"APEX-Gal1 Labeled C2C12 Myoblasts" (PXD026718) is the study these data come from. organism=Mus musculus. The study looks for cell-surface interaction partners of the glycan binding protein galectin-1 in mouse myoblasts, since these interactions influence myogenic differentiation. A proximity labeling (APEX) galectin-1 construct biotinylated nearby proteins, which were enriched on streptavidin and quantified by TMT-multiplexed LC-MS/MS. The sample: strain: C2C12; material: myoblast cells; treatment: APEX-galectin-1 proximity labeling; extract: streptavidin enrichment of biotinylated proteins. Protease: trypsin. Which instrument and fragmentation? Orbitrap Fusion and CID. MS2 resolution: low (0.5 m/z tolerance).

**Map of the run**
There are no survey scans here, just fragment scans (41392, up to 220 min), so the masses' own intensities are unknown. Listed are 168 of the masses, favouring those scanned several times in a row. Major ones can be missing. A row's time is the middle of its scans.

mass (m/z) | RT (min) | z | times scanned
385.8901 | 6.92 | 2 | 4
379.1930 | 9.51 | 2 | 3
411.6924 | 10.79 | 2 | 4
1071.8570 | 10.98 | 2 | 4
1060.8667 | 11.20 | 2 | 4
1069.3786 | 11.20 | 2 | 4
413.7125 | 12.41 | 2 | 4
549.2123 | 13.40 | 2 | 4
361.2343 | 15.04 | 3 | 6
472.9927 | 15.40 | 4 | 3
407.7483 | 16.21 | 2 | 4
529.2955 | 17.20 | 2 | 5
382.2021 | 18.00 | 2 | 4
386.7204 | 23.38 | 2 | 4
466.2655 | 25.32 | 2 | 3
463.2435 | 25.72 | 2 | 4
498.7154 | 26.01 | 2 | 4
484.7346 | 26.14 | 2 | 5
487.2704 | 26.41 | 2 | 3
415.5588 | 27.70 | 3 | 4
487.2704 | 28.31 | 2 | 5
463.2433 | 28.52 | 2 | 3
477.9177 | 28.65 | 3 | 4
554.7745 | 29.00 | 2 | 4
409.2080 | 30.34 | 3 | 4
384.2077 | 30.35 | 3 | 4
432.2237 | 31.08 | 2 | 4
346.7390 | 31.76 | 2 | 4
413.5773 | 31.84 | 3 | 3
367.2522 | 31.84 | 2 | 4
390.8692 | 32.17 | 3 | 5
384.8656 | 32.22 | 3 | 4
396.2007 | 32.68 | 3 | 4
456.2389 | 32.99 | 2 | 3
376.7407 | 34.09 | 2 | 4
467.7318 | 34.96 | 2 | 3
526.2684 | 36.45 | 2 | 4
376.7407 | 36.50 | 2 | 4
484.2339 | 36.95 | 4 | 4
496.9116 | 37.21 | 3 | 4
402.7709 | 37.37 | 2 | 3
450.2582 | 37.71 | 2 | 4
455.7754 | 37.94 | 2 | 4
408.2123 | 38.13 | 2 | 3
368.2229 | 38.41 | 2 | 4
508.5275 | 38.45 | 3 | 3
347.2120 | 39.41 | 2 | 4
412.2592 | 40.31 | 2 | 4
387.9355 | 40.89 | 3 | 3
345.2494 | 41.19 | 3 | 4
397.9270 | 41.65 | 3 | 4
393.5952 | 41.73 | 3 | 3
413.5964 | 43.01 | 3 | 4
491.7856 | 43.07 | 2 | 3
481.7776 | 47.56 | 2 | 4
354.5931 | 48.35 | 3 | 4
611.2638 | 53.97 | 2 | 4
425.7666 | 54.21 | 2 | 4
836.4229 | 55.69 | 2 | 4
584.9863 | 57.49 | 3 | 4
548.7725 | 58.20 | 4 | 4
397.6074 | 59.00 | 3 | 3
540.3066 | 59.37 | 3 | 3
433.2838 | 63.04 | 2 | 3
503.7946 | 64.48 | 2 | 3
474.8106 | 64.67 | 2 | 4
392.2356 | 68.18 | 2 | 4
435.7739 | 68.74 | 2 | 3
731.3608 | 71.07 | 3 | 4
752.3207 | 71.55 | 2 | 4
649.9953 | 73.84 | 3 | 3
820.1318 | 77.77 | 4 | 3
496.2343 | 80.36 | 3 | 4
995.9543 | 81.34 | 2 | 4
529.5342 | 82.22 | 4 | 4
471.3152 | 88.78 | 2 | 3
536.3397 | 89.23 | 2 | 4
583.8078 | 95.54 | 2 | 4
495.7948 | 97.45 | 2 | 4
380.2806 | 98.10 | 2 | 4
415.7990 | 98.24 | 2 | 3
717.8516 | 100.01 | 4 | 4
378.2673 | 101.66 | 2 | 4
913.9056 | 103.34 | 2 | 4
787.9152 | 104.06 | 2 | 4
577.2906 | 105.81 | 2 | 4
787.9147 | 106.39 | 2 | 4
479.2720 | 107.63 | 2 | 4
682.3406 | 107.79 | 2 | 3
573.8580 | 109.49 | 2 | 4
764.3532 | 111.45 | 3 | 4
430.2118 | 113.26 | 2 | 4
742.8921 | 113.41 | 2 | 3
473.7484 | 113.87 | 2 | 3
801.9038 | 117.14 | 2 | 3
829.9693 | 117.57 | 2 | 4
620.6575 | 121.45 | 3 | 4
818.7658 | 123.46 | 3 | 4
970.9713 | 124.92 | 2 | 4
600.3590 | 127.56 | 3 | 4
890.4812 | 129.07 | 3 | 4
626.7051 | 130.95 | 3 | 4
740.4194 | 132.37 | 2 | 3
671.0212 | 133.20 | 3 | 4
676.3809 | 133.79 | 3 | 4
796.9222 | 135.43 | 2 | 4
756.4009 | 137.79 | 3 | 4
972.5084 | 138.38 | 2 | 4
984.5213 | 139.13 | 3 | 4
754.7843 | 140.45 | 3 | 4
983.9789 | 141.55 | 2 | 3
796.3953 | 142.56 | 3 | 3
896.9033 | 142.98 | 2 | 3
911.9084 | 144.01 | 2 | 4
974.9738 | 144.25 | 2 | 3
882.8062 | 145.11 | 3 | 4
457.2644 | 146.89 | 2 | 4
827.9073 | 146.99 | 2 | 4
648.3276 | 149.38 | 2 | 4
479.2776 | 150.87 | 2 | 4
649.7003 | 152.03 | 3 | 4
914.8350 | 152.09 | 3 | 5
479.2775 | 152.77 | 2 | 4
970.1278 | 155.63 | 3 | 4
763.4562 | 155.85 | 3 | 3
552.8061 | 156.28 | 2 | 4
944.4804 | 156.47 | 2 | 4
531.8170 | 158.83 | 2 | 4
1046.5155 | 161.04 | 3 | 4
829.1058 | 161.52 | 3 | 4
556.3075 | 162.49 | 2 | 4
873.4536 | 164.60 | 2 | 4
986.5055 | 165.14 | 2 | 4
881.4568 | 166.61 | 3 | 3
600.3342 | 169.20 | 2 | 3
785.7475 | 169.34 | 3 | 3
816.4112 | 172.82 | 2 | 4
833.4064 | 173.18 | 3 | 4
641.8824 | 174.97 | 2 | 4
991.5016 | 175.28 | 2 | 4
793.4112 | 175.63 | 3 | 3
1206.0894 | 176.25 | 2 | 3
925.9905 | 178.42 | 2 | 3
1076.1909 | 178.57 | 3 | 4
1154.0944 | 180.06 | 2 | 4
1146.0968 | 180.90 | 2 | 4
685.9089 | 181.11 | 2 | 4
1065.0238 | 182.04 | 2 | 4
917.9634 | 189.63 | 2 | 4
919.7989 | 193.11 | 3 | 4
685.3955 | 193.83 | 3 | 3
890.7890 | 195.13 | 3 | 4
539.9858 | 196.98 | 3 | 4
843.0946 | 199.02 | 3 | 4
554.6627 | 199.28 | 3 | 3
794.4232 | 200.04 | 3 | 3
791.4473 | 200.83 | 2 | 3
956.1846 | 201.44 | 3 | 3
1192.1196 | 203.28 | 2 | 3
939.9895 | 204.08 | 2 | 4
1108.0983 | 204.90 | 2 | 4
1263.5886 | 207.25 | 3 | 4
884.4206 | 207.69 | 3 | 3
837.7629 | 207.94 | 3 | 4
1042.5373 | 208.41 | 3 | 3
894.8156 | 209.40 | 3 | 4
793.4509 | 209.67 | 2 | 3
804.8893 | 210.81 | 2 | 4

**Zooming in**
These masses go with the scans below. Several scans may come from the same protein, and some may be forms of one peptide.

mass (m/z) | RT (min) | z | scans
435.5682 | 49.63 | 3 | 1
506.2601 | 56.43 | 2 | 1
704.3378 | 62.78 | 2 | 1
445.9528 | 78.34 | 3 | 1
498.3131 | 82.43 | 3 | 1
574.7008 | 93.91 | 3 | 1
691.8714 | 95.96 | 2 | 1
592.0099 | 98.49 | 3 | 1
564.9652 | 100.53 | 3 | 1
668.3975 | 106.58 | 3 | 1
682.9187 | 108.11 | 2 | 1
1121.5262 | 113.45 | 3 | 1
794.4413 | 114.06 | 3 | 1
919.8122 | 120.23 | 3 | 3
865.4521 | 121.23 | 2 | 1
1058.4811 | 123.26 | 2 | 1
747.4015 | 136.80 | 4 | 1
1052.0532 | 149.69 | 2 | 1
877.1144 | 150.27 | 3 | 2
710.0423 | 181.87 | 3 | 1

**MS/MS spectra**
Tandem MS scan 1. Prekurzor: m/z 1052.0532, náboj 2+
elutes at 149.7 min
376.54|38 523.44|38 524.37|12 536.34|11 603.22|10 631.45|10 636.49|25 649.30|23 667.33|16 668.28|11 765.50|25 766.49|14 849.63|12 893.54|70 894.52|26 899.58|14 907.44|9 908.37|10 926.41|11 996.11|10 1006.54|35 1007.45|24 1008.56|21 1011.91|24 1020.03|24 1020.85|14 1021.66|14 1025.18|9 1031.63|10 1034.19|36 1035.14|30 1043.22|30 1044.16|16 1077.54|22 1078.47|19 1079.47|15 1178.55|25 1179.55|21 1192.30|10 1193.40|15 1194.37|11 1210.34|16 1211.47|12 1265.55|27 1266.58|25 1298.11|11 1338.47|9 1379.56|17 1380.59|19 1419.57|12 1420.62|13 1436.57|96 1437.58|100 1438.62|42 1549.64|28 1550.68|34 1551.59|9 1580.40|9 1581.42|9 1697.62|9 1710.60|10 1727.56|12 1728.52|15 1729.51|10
Interpretation: MSSTFIGNSTAIQELFK(+229.16), probability 99%
Source protein: Tubulin beta-3 chain (Tubb3, Q9ERD7)
Fragment matches: y(1) 376.54, y(2) 523.44, y(2) iso1 524.37, b(5)-H2O 536.34, y(3) 636.49, b(6)-H2O 649.30, b(6) 667.33, y(4) 765.50, y(4) iso1 766.49, y(5) 893.54, y(5) iso1 894.52, y(14)^2 899.58, b(9)-H2O 907.44, b(9)-NH3 908.37, y(6) 1006.54, y(6) iso1 1007.45, p-H2O^2 1043.22, y(7) 1077.54, y(8) 1178.55, y(8) iso1 1179.55, b(12)-NH3 1193.40, b(12)-NH3 iso1 1194.37, b(12) 1210.34, b(12) iso1 1211.47, y(9) 1265.55, y(9) iso1 1266.58, b(13) 1338.47, y(10) 1379.56, y(10) iso1 1380.59, y(11) 1436.57, y(11) iso1 1437.58, y(12) 1549.64, y(12) iso1 1550.68, b(16)-NH3 1710.60

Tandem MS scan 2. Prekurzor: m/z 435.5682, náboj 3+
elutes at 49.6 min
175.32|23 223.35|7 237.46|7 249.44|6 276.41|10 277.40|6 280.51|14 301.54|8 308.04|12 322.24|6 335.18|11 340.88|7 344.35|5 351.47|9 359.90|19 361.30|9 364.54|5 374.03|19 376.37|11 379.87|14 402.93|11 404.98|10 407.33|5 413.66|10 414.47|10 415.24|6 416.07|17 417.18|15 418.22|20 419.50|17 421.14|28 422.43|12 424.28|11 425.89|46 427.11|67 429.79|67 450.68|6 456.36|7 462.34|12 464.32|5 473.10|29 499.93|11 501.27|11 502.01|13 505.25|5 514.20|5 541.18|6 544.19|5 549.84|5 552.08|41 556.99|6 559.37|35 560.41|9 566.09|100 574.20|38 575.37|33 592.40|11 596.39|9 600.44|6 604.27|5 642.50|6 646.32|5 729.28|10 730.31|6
Interpretation: (+229.16)-RSWSPTGER, probability 99%
Source protein: Hematopoietic progenitor cell antigen CD34 (Cd34, Q64314)
Fragment matches: y(1) 175.32, y(5)^2 280.51, y(3) 361.30, b(4)^2 374.03, b(5)^2 422.43, p-H2O^3 429.79, b(2)-NH3 456.36, y(4) 462.34, b(6)^2 473.10, b(7)^2 501.27, y(5) 559.37, y(5) iso1 560.41, b(8)^2 566.09, b(3)-NH3 642.50, y(6) 646.32

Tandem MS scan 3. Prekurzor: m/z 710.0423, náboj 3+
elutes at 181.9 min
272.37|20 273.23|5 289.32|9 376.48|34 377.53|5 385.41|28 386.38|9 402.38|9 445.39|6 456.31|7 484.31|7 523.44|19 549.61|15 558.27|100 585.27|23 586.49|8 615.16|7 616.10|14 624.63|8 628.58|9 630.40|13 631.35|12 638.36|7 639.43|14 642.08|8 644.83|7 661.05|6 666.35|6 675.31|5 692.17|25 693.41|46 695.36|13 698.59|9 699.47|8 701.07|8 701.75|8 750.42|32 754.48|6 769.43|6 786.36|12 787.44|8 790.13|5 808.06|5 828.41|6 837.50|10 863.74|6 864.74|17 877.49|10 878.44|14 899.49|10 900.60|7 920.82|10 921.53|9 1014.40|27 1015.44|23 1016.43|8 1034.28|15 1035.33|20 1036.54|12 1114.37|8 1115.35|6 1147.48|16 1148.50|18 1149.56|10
Interpretation: (+229.16)-YVFFLDPC(+57.02)NLDLINR, probability 98%
Source protein: Choline transporter-like protein 1 (Slc44a1, Q6X893)
Fragment matches: y(2) 289.32, y(3) 402.38, y(9)^2 558.27, y(10)^2 615.16, y(5) 630.40, b(3) 639.43, b(9)^2 693.41, b(4) 786.36, b(4) iso1 787.44, b(5) 899.49, b(5) iso1 900.60, b(13)^2 920.82, b(6) 1014.40, y(9) 1114.37, y(9) iso1 1115.35

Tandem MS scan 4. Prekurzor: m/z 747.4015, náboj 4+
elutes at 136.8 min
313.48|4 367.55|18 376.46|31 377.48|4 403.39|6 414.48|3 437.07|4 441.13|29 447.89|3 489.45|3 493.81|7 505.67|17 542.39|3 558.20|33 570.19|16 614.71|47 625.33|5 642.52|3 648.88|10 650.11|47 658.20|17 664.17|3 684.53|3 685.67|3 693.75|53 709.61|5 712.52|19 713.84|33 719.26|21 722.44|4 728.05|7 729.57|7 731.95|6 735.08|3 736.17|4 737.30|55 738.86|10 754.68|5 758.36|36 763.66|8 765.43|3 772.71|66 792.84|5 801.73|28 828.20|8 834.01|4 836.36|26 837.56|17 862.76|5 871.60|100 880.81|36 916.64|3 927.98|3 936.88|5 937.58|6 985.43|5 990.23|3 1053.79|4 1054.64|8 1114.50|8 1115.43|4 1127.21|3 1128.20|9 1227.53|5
Interpretation: (+229.16)-LAQGIC(+57.02)LELSEASSC(+57.02)EEFK(+229.16)K(+229.16), probability 99%
Source protein: Hematopoietic progenitor cell antigen CD34 (Cd34, Q64314)
Fragment matches: y(2)^2 367.55, y(1) 376.46, y(1) iso1 377.48, b(2) 414.48, y(3)^2 441.13, y(4)^2 505.67, b(3) 542.39, y(5)^2 570.19, b(9)^2 614.71, b(10)-H2O^2 648.88, y(6)^2 650.11, b(10)^2 658.20, y(7)^2 693.75, b(5) 712.52, b(11)-H2O^2 713.84, y(8)^2 737.30, b(12)^2 758.36, y(9)^2 772.71, b(13)^2 801.73, y(10)-H2O^2 828.20, b(14)-H2O^2 836.36, y(3)-H2O 862.76, y(3) or y(11)^2 880.81

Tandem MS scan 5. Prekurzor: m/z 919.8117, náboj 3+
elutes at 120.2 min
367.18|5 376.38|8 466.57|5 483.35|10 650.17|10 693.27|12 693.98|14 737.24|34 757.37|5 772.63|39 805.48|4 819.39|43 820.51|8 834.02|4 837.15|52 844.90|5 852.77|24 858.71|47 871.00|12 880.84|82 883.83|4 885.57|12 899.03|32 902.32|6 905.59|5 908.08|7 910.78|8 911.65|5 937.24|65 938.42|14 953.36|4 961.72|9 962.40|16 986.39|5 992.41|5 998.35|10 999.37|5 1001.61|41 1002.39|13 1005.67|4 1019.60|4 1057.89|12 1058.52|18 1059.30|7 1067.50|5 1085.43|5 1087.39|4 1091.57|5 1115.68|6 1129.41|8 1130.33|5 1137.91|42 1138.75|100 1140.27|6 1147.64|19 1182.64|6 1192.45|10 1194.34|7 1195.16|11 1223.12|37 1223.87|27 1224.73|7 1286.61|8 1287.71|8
Against scan 4, the neutral mass is about 229.16 Da lighter. Recurring here: that scan's y(1), y(6)^2, y(8)^2 and y(9)^2. Shifted by that mass: scan 4's b(5) to 483.35.
Interpretation: LAQGIC(+57.02)LELSEASSC(+57.02)EEFK(+229.16)K(+229.16), probability 99%
Source protein: Hematopoietic progenitor cell antigen CD34 (Cd34, Q64314)
Fragment matches: y(1) 376.38, b(5) 483.35, y(6)^2 650.17, y(8)^2 737.24, y(9)^2 772.63, y(10)^2 837.15, y(18)^3 858.71, y(3) or y(11)^2 880.84, b(8) 885.57, y(12)^2 937.24, y(13)^2 1001.61, y(14)^2 1058.52, y(15)^2 1137.91, y(5) 1138.75, y(17)^2 1223.12

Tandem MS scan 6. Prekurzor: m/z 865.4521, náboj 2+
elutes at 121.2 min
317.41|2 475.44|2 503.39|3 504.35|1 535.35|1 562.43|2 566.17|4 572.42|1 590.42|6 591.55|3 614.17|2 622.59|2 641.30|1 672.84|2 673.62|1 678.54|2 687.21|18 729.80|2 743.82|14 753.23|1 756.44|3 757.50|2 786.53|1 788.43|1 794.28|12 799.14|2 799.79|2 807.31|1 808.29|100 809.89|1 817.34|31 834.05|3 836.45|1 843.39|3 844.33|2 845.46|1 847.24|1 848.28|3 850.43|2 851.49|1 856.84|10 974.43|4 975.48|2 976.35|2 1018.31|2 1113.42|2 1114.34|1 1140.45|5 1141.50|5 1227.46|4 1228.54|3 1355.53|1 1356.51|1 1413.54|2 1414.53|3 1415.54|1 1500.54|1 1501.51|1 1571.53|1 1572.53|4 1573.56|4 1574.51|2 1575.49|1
Interpretation: (+229.16)-SWSPTGERLELEP, probability 99%
Source protein: a variant or close relative of Hematopoietic progenitor cell antigen CD34 (Cd34, Q64314)
Fragment matches: b(2) 503.39, b(2) iso1 504.35, b(3) 590.42, b(3) iso1 591.55, b(4) 687.21, b(11)^2 743.82, y(6) 756.44, y(6) iso1 757.50, b(12)^2 808.29, a(6) 817.34, b(7) 974.43, b(7) iso1 975.48, y(10) 1140.45, y(11) 1227.46, y(11) iso1 1228.54, y(12) 1413.54

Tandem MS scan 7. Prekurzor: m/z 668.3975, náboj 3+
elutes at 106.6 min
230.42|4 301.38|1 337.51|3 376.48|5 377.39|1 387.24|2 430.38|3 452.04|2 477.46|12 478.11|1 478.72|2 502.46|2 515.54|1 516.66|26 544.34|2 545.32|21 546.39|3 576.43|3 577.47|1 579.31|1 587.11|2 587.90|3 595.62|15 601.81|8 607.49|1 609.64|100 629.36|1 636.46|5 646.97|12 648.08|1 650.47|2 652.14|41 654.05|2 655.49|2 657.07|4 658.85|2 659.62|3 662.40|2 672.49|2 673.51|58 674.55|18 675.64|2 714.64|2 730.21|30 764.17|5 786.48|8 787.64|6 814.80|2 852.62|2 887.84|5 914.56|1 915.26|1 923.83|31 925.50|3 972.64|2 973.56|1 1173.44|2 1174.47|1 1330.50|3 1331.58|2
Interpretation: (+229.16)-AEDK(+229.16)EWIPVTK(+229.16), probability 99%
Source protein: Small ribosomal subunit protein uS5 (Rps2, P25444)
Fragment matches: y(4)^2 337.51, y(1) 376.48, y(1) iso1 377.39, b(2) 430.38, b(4)^2 452.04, y(2) 477.46, b(5)^2 516.66, b(3) 545.32, b(3) iso1 546.39, y(3) 576.43, y(3) iso1 577.47, b(6)^2 609.64, y(4)-H2O 655.49, b(7)-H2O^2 657.07, y(4) 673.51, y(4) iso1 674.55, b(8)^2 714.64, y(8)^2 730.21, b(9)^2 764.17, y(5) 786.48, y(6) 972.64, y(6) iso1 973.56

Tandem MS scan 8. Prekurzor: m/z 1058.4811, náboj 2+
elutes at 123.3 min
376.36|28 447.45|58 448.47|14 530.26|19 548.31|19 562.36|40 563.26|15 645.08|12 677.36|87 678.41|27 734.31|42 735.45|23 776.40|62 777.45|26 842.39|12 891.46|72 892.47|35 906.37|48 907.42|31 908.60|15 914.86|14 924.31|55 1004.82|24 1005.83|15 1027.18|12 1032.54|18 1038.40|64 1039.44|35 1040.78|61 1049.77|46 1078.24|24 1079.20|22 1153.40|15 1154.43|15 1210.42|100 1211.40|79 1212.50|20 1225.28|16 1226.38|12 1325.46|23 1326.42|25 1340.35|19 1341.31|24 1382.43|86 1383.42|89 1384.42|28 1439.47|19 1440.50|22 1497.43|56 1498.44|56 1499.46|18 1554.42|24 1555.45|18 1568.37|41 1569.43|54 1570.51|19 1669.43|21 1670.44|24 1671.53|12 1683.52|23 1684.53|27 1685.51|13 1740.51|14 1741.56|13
Interpretation: LGVYDADGDGDFDVDDAK(+229.16), probability 99%
Source protein: Aspartyl/asparaginyl beta-hydroxylase (Asph, Q8BSY0)
Fragment matches: y(1) 376.36, y(2) 447.45, y(2) iso1 448.47, b(5)-H2O 530.26, b(5) 548.31, y(3) 562.36, y(3) iso1 563.26, y(4) 677.36, y(4) iso1 678.41, b(7) 734.31, b(7) iso1 735.45, y(5) 776.40, y(5) iso1 777.45, y(14)^2 842.39, y(6) 891.46, y(6) iso1 892.47, b(9) 906.37, b(9) iso1 907.42, y(15)^2 924.31, y(7) 1038.40, y(7) iso1 1039.44, p-H2O^2 1049.77, b(11) 1078.24, y(8) 1153.40, y(9) 1210.42, y(9) iso1 1211.40, b(12) 1225.28, b(12) iso1 1226.38, y(10) 1325.46, b(13) 1340.35, y(11) 1382.43, y(11) iso1 1383.42, b(14) 1439.47, y(12) 1497.43, y(12) iso1 1498.44, b(15) 1554.42, b(15) iso1 1555.45, y(13) 1568.37, b(16) 1669.43, b(16) iso1 1670.44, y(14) 1683.52, y(14) iso1 1684.53, b(17) 1740.51, b(17) iso1 1741.56

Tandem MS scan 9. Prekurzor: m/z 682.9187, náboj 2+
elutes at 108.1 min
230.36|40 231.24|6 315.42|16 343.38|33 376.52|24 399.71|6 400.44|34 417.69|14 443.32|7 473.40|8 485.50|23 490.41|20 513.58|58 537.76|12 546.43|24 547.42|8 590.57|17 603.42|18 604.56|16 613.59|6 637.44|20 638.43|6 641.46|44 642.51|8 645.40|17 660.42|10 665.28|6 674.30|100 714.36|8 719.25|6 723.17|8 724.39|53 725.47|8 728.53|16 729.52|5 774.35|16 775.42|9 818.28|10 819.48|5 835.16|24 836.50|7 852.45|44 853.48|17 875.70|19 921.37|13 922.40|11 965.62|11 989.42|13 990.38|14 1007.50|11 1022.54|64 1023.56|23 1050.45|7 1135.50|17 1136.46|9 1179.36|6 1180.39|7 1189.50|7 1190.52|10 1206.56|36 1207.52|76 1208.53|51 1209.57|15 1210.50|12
Interpretation: (+229.16)-LGIQSFNK(+229.16), probability 99%
Source protein: Hematopoietic progenitor cell antigen CD34 (Cd34, Q64314)
Fragment matches: a(1) 315.42, b(1) 343.38, y(1) 376.52, b(2) 400.44, y(2)-NH3 473.40, a(3) 485.50, y(2) 490.41, b(3) 513.58, a(4) 613.59, y(3) 637.44, y(3) iso1 638.43, b(4) 641.46, b(4) iso1 642.51, p-H2O^2 674.30, y(4) 724.39, y(4) iso1 725.47, b(5) 728.53, b(5) iso1 729.52, y(5) 852.45, y(5) iso1 853.48, b(6) 875.70, y(6) 965.62, y(7) 1022.54, y(7) iso1 1023.56

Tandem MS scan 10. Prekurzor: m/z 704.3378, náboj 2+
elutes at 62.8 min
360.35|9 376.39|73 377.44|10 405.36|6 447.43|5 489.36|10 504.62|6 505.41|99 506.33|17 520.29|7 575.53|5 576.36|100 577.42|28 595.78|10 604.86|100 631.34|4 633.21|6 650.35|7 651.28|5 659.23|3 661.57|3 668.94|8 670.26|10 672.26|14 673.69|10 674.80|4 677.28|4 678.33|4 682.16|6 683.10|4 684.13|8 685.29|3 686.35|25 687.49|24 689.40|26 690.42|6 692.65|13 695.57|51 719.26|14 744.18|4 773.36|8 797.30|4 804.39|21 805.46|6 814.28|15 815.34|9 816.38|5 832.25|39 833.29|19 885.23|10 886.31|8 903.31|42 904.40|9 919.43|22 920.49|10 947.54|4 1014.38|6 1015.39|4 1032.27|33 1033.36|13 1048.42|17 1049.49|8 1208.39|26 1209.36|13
Interpretation: AQC(+57.02)EDDLAEK(+229.16), probability 99%
Source protein: Aspartyl/asparaginyl beta-hydroxylase (Asph, Q8BSY0)
Fragment matches: y(1) 376.39, y(1) iso1 377.44, b(4) 489.36, y(2) 505.41, y(2) iso1 506.33, y(3) 576.36, y(3) iso1 577.42, y(8)^2 604.86, y(9)^2 668.94, y(4)-NH3 672.26, y(4) 689.40, y(4) iso1 690.42, p-H2O^2 695.57, b(6) 719.26, y(5) 804.39, y(5) iso1 805.46, b(7)-H2O 814.28, b(7)-H2O iso1 815.34, b(7) 832.25, b(7) iso1 833.29, b(8)-H2O 885.23, b(8) 903.31, b(8) iso1 904.40, y(6) 919.43, y(6) iso1 920.49, b(9)-H2O 1014.38, b(9) 1032.27, b(9) iso1 1033.36, y(7) 1048.42, y(7) iso1 1049.49, y(8) 1208.39, y(8) iso1 1209.36

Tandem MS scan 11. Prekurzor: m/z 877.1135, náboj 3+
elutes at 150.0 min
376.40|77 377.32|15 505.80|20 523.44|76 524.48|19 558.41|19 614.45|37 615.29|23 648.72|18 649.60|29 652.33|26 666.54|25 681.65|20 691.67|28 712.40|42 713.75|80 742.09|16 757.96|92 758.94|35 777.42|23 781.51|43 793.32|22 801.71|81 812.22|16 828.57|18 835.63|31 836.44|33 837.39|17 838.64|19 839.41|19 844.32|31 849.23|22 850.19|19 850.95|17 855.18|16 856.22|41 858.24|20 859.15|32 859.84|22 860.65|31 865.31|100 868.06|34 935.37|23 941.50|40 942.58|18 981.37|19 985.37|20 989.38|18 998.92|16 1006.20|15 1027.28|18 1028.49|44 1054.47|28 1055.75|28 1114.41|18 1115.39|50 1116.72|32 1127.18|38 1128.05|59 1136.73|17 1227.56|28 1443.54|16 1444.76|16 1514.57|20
Compared with scan 4, the neutral mass is about 357.26 Da lighter. Recurring here: scan 4's b(5), b(9)^2, b(12)^2, b(13)^2 and y(1).
Interpretation: (+229.16)-LAQGIC(+57.02)LELSEASSC(+57.02)EEFK(+229.16), probability 99%
Source protein: Hematopoietic progenitor cell antigen CD34 (Cd34, Q64314)
Fragment matches: y(1) 376.40, y(1) iso1 377.32, y(2) 523.44, y(2) iso1 524.48, b(9)^2 614.45, y(3) 652.33, b(5) 712.40, b(11)-H2O^2 713.75, b(12)^2 757.96, y(4) 781.51, b(13)^2 801.71, y(5) 941.50, y(5) iso1 942.58, b(16)^2 989.38, y(6) 1028.49, b(17)^2 1054.47, y(7) 1115.39, b(9) 1227.56

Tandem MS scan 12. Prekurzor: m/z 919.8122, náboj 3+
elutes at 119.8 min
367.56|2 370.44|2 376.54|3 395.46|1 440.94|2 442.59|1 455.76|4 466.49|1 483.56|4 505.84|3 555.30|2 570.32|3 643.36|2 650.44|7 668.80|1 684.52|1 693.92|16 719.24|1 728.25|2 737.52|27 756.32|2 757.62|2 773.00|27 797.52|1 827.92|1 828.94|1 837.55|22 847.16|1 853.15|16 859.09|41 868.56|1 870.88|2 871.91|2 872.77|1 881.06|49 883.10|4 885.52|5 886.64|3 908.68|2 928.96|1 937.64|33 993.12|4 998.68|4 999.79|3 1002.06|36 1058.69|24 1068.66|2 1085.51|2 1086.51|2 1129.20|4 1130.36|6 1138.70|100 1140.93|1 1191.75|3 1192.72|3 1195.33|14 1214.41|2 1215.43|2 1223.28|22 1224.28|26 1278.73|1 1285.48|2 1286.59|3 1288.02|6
Same precursor as scan 5 and at about the same time. Shared peaks include that scan's b(5), b(8), y(1), y(5) and y(17)^2.
Interpretation: LAQGIC(+57.02)LELSEASSC(+57.02)EEFK(+229.16)K(+229.16), probability 99%
Source protein: Hematopoietic progenitor cell antigen CD34 (Cd34, Q64314)
Fragment matches: y(2)^2 367.56, y(1) 376.54, y(3)^2 440.94, b(5) 483.56, b(8) 885.52, b(8) iso1 886.64, b(9) 998.68, b(9) iso1 999.79, y(15)-H2O^2 1129.20, y(5) 1138.70, b(19)^2 1191.75, y(17)^2 1223.28

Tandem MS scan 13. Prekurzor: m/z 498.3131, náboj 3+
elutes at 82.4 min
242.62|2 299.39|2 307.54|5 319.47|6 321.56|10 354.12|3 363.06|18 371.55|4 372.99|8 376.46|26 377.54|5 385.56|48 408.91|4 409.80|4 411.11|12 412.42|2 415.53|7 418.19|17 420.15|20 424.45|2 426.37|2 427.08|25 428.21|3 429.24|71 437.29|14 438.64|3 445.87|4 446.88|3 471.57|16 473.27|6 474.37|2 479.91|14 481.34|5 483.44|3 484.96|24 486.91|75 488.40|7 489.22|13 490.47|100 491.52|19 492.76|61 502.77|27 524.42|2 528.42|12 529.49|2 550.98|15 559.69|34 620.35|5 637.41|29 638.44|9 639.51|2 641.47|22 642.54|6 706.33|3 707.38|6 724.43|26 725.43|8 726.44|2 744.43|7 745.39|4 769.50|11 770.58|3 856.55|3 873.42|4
Compared with scan 9, this peptide measures about 128.09 Da heavier. Recurring here: scan 9's y(2), y(3) and y(4). Moved by the same mass: scan 9's b(2) to 528.42 (b(3) here), b(3) to 641.47 (b(4) here), b(4) to 769.50 (b(5) here), b(5) to 856.55 (b(6) here).
Interpretation: K(+229.16)LGIQSFNK(+229.16), probability 70%; (+229.16)-KLGIQSFNK(+229.16), probability 20%
The fragments leave the site open.
Source protein: Hematopoietic progenitor cell antigen CD34 (Cd34, Q64314)
Fragment matches for the first candidate: b(4)^2 321.56, y(4)^2 363.06, b(5)-H2O^2 or y(1) 376.46, b(5)^2 385.56, y(5)^2 427.08, b(6)^2 429.24, y(6)^2 483.44, y(2) 490.47, y(2) iso1 491.52, b(7)^2 or y(7)-H2O^2 502.77, b(3) 528.42, b(3) iso1 529.49, b(8)^2 559.69, y(3)-NH3 620.35, y(3) 637.41, y(3) iso1 638.44, b(4) 641.47, b(4) iso1 642.54, y(4) 724.43, y(4) iso1 725.43, b(5) 769.50, b(5) iso1 770.58, b(6) 856.55

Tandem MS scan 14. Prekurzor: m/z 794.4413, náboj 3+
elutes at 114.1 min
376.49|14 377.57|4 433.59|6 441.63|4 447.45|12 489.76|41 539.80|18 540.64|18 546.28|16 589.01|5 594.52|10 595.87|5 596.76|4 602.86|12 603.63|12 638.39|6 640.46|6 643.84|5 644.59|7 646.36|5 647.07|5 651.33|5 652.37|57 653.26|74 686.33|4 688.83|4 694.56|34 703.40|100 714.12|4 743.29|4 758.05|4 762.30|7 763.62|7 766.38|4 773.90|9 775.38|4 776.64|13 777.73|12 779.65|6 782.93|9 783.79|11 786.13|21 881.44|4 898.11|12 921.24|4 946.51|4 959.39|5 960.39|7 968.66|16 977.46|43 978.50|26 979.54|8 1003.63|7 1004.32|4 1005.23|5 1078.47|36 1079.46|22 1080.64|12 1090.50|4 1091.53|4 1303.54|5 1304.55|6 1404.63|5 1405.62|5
Interpretation: K(+229.16)VYEEVLNVTPNDGFAK(+229.16), probability 80%; (+229.16)-KVYEEVLNVTPNDGFAK(+229.16), probability 20%
The fragments leave the site open.
Source protein: Aspartyl/asparaginyl beta-hydroxylase (Asph, Q8BSY0)
Fragment matches for the first candidate: y(1) 376.49, y(1) iso1 377.57, y(2) 447.45, b(6)^2 or y(7)^2 489.76, y(8)^2 539.80, b(7)^2 546.28, y(3) 594.52, b(8)^2 602.86, y(10)^2 646.36, y(4) 651.33, b(9)^2 652.37, y(5) 766.38, y(14)^2 881.44, y(7) 977.46, y(7) iso1 978.50, y(8) 1078.47, y(8) iso1 1079.46, b(7) 1090.50

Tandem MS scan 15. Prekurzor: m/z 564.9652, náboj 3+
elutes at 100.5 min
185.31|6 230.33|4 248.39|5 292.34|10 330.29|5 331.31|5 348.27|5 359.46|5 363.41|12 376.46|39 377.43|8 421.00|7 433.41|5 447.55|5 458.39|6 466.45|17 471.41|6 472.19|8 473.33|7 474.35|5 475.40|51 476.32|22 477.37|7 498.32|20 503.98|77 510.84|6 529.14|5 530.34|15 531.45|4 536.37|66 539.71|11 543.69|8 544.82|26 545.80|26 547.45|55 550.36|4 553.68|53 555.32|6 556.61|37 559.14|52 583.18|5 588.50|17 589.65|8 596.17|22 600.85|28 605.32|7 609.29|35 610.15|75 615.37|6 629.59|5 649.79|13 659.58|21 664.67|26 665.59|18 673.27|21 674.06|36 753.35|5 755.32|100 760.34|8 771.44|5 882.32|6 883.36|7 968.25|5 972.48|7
Interpretation: SPYQEFTDHLVK(+229.16), probability 99%
Source protein: Small ribosomal subunit protein uS5 (Rps2, P25444)
Fragment matches: b(2) 185.31, b(3)-H2O 330.29, b(3) 348.27, y(4)^2 363.41, y(1) 376.46, y(1) iso1 377.43, y(5)^2 421.00, y(6)^2 471.41, y(2) 475.40, y(10)^3 503.98, y(11)^3 536.37, b(9)^2 553.68, p-H2O^3 559.14, y(3) 588.50, y(3) iso1 589.65, b(5) 605.32, y(8)^2 609.29, b(11)^2 659.58, y(9)-H2O^2 664.67, y(9)^2 673.27, y(10)^2 755.32

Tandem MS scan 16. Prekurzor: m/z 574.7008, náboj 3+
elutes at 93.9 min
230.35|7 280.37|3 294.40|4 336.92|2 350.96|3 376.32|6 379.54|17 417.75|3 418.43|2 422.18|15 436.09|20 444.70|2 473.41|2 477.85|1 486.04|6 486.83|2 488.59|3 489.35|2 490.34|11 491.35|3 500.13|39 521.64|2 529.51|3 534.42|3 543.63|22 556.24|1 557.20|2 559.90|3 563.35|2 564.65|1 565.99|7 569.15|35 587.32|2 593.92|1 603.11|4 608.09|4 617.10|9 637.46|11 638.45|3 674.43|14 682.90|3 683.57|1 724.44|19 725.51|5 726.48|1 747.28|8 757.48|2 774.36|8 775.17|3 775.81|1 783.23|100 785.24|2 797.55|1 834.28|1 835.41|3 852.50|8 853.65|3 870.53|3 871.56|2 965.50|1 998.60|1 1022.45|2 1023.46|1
Compared with scan 9, this peptide measures about 357.26 Da heavier. Recurring here: that scan's y(1), y(2), y(3), y(4) and y(5). Moved by the same mass: scan 9's b(3) to 870.53 (b(4) here).
Interpretation: (+229.16)-K(+229.16)LGIQSFNK(+229.16), probability 99%
Source protein: Hematopoietic progenitor cell antigen CD34 (Cd34, Q64314)
Fragment matches: b(1)^2 294.40, b(2)^2 350.96, y(1) 376.32, b(3)^2 379.54, y(5)-H2O^2 417.75, b(4)^2 436.09, y(2)-NH3 473.41, y(2) 490.34, y(2) iso1 491.35, b(5)^2 500.13, b(6)-H2O^2 534.42, b(6)^2 543.63, b(1) 587.32, b(7)^2 617.10, y(3) 637.46, y(3) iso1 638.45, y(4) 724.44, y(4) iso1 725.51, y(5) 852.50, b(4) 870.53, b(4) iso1 871.56

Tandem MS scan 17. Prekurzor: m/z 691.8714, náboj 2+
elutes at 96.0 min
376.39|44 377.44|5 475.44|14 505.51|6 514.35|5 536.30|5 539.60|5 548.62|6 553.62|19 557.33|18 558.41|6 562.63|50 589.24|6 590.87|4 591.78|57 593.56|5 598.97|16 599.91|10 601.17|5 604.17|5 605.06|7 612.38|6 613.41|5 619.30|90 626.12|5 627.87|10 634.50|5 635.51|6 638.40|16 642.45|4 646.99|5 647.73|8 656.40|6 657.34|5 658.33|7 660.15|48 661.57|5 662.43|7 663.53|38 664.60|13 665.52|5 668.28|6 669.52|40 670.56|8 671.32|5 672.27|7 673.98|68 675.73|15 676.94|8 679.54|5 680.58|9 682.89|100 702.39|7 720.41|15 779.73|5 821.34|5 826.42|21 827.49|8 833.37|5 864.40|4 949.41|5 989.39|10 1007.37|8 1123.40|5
Interpretation: EAFSDGITSVK(+229.16), probability 99%
Source protein: Asparagine synthetase [glutamine-hydrolyzing] (Asns, Q61024)
Fragment matches: y(1) 376.39, y(1) iso1 377.44, y(2) 475.44, y(3) 562.63, b(6)-H2O 589.24, y(9)^2 591.78, y(4) 663.53, y(4) iso1 664.60, p-H2O^2 682.89, b(7)-H2O 702.39, b(7) 720.41

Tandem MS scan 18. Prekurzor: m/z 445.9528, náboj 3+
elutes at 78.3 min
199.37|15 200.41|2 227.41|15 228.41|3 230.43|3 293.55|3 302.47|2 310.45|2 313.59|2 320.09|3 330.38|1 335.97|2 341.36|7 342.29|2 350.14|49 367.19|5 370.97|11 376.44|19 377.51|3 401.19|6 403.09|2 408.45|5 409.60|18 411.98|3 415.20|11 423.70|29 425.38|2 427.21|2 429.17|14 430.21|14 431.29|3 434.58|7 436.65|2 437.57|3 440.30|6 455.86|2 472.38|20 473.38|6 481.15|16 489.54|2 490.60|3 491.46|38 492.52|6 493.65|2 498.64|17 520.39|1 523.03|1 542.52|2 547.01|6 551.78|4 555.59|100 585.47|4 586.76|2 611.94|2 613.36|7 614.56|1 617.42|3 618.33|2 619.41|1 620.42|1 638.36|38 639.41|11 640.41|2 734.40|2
Interpretation: LLNK(+229.16)FDK(+229.16), probability 98%
Source protein: Aspartyl/asparaginyl beta-hydroxylase (Asph, Q8BSY0)
Fragment matches: a(2) 199.37, b(2) 227.41, b(3) 341.36, b(4)^2 350.14, y(5)^3 370.97, y(1) 376.44, y(1) iso1 377.51, b(5)^2 423.70, b(6)^2 481.15, y(2) 491.46, y(2) iso1 492.52, y(4)^2 498.64, y(5)^2 555.59, y(3) 638.36, y(3) iso1 639.41

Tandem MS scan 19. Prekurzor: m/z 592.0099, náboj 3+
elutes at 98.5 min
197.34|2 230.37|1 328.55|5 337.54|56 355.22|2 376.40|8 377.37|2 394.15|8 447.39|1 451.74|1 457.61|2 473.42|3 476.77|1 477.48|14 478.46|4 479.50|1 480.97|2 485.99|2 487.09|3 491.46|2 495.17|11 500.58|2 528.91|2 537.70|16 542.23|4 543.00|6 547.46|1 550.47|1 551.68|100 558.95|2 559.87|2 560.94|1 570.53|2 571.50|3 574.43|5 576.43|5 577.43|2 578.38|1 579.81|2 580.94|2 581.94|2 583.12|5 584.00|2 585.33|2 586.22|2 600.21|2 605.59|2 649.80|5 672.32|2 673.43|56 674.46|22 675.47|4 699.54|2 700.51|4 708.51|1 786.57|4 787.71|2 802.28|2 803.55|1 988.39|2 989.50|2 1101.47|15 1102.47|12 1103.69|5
Against scan 7, the neutral mass is about 229.16 Da lighter. The peaks in common include scan 7's y(1), y(2), y(3) and y(5). Shifted by that mass, divided by the ion's charge: scan 7's b(6)^2 to 495.17, b(8)^2 to 600.21.
Interpretation: AEDK(+229.16)EWIPVTK(+229.16), probability 99%
Source protein: Small ribosomal subunit protein uS5 (Rps2, P25444)
Fragment matches: b(4)^2 or y(4)^2 337.54, y(1) 376.40, y(1) iso1 377.37, y(5)^2 394.15, y(2) 477.48, y(2) iso1 478.46, b(6)^2 495.17, y(7)^2 or b(7)^2 551.68, y(3) 576.43, y(3) iso1 577.43, b(8)^2 600.21, y(4) or b(4) 673.43, y(5) 786.57, y(5) iso1 787.71, b(7) 1101.47, b(7) iso1 1102.47

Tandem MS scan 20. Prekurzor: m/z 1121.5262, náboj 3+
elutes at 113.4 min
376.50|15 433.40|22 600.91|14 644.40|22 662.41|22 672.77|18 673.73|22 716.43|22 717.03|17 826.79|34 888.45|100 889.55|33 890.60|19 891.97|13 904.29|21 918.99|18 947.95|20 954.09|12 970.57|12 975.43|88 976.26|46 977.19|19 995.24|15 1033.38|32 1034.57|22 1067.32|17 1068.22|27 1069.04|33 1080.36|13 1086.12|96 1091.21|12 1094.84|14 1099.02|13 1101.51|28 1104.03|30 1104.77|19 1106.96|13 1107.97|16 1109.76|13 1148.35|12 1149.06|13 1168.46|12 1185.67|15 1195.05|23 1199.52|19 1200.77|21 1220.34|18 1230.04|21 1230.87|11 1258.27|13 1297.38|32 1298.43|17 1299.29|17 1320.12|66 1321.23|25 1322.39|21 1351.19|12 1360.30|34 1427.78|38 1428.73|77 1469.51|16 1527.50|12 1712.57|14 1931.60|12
Interpretation: (+229.16)-LGEDPYYTEN(+0.98)GGGQGYSSGPGASPETQGK(+229.16), probability 95%
Source protein: Hematopoietic progenitor cell antigen CD34 (Cd34, Q64314)
Fragment matches: y(1) 376.50, y(2) 433.40, y(10)^2 600.91, b(4) or y(4)-H2O 644.40, y(4) 662.41, y(12)^2 672.77, y(13)^2 716.43, y(15)^2 826.79, y(6) 888.45, y(6) iso1 889.55, b(6) 904.29, y(17)^2 918.99, y(18)^2 947.95, y(7) 975.43, y(7) iso1 976.26, y(20)^2 1033.38, b(7) 1067.32, y(22)^2 1148.35, b(8) 1168.46, b(22)-H2O^2 1185.67, y(10) 1200.77, y(23)^2 1230.04, b(9) 1297.38, b(9) iso1 1298.43, b(25)^2 or y(25)-H2O^2 1351.19, y(25)^2 1360.30, b(11) 1469.51

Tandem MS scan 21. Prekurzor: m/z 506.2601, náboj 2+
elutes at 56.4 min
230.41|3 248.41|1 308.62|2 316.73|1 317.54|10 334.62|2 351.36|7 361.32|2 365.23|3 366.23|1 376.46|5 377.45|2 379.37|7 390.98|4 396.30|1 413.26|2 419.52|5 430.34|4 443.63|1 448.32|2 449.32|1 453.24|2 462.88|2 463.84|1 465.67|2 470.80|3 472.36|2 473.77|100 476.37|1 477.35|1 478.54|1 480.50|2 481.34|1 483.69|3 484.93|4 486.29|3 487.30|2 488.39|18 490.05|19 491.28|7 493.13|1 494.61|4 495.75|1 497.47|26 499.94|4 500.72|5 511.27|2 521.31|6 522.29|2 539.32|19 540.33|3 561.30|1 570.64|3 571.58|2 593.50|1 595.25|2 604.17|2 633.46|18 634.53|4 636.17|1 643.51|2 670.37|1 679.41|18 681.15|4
Interpretation: SSGFC(+57.02)PK(+229.16), probability 99%
Source protein: Choline transporter-like protein 1 (Slc44a1, Q6X893)
Fragment matches: y(1) 376.46, y(1) iso1 377.45, b(4) 379.37, y(2) 473.77, p-H2O^2 497.47, b(5)-H2O 521.31, b(5)-H2O iso1 522.29, b(5) 539.32, b(5) iso1 540.33, y(3) 633.46, y(3) iso1 634.53

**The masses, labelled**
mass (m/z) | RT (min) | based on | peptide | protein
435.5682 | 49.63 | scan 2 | (+229.16)-RSWSPTGER | Cd34
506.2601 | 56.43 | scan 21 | SSGFC(+57.02)PK(+229.16) | Slc44a1
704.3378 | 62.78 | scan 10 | AQC(+57.02)EDDLAEK(+229.16) | Asph
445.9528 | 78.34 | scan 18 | LLNK(+229.16)FDK(+229.16) | Asph
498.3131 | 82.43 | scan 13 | K(+229.16)LGIQSFNK(+229.16) (site uncertain) | Cd34
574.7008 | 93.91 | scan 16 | (+229.16)-K(+229.16)LGIQSFNK(+229.16) | Cd34
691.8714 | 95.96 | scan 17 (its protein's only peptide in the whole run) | EAFSDGITSVK(+229.16) | Asns (rests on one peptide)
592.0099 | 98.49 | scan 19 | AEDK(+229.16)EWIPVTK(+229.16) | Rps2
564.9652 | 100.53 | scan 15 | SPYQEFTDHLVK(+229.16) | Rps2
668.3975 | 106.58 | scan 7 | (+229.16)-AEDK(+229.16)EWIPVTK(+229.16) | Rps2
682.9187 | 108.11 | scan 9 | (+229.16)-LGIQSFNK(+229.16) | Cd34
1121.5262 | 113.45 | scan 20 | (+229.16)-LGEDPYYTEN(+0.98)GGGQGYSSGPGASPETQGK(+229.16) | Cd34
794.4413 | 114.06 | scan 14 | K(+229.16)VYEEVLNVTPNDGFAK(+229.16) (site uncertain) | Asph
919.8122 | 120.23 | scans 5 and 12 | LAQGIC(+57.02)LELSEASSC(+57.02)EEFK(+229.16)K(+229.16) | Cd34
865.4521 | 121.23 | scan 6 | (+229.16)-SWSPTGERLELEP | a variant or close relative of Cd34
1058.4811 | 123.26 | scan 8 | LGVYDADGDGDFDVDDAK(+229.16) | Asph
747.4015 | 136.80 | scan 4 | (+229.16)-LAQGIC(+57.02)LELSEASSC(+57.02)EEFK(+229.16)K(+229.16) | Cd34
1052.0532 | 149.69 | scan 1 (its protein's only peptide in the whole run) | MSSTFIGNSTAIQELFK(+229.16) | Tubb3 (rests on one peptide)
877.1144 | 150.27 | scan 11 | (+229.16)-LAQGIC(+57.02)LELSEASSC(+57.02)EEFK(+229.16) | Cd34
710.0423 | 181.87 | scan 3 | (+229.16)-YVFFLDPC(+57.02)NLDLINR | Slc44a1

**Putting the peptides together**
- Scans 2, 4, 5, 6, 9, 11, 12, 13, 16 and 20: 7 peptides of Hematopoietic progenitor cell antigen CD34 (Cd34, Q64314) or of its close relatives.
- Scans 3 and 21: 2 peptides of Choline transporter-like protein 1 (Slc44a1, Q6X893). These scans cover residues 90-104 and 154-160 of its 653 residues.
- Scans 7, 15 and 19: 2 peptides of Small ribosomal subunit protein uS5 (Rps2, P25444). These scans cover residues 55-65 and 264-275 of its 293 residues.
- Scans 8, 10, 14 and 18: 4 peptides of Aspartyl/asparaginyl beta-hydroxylase (Asph, Q8BSY0). These scans cover residues 96-113, 316-322, 365-374 and 458-474 of its 741 residues.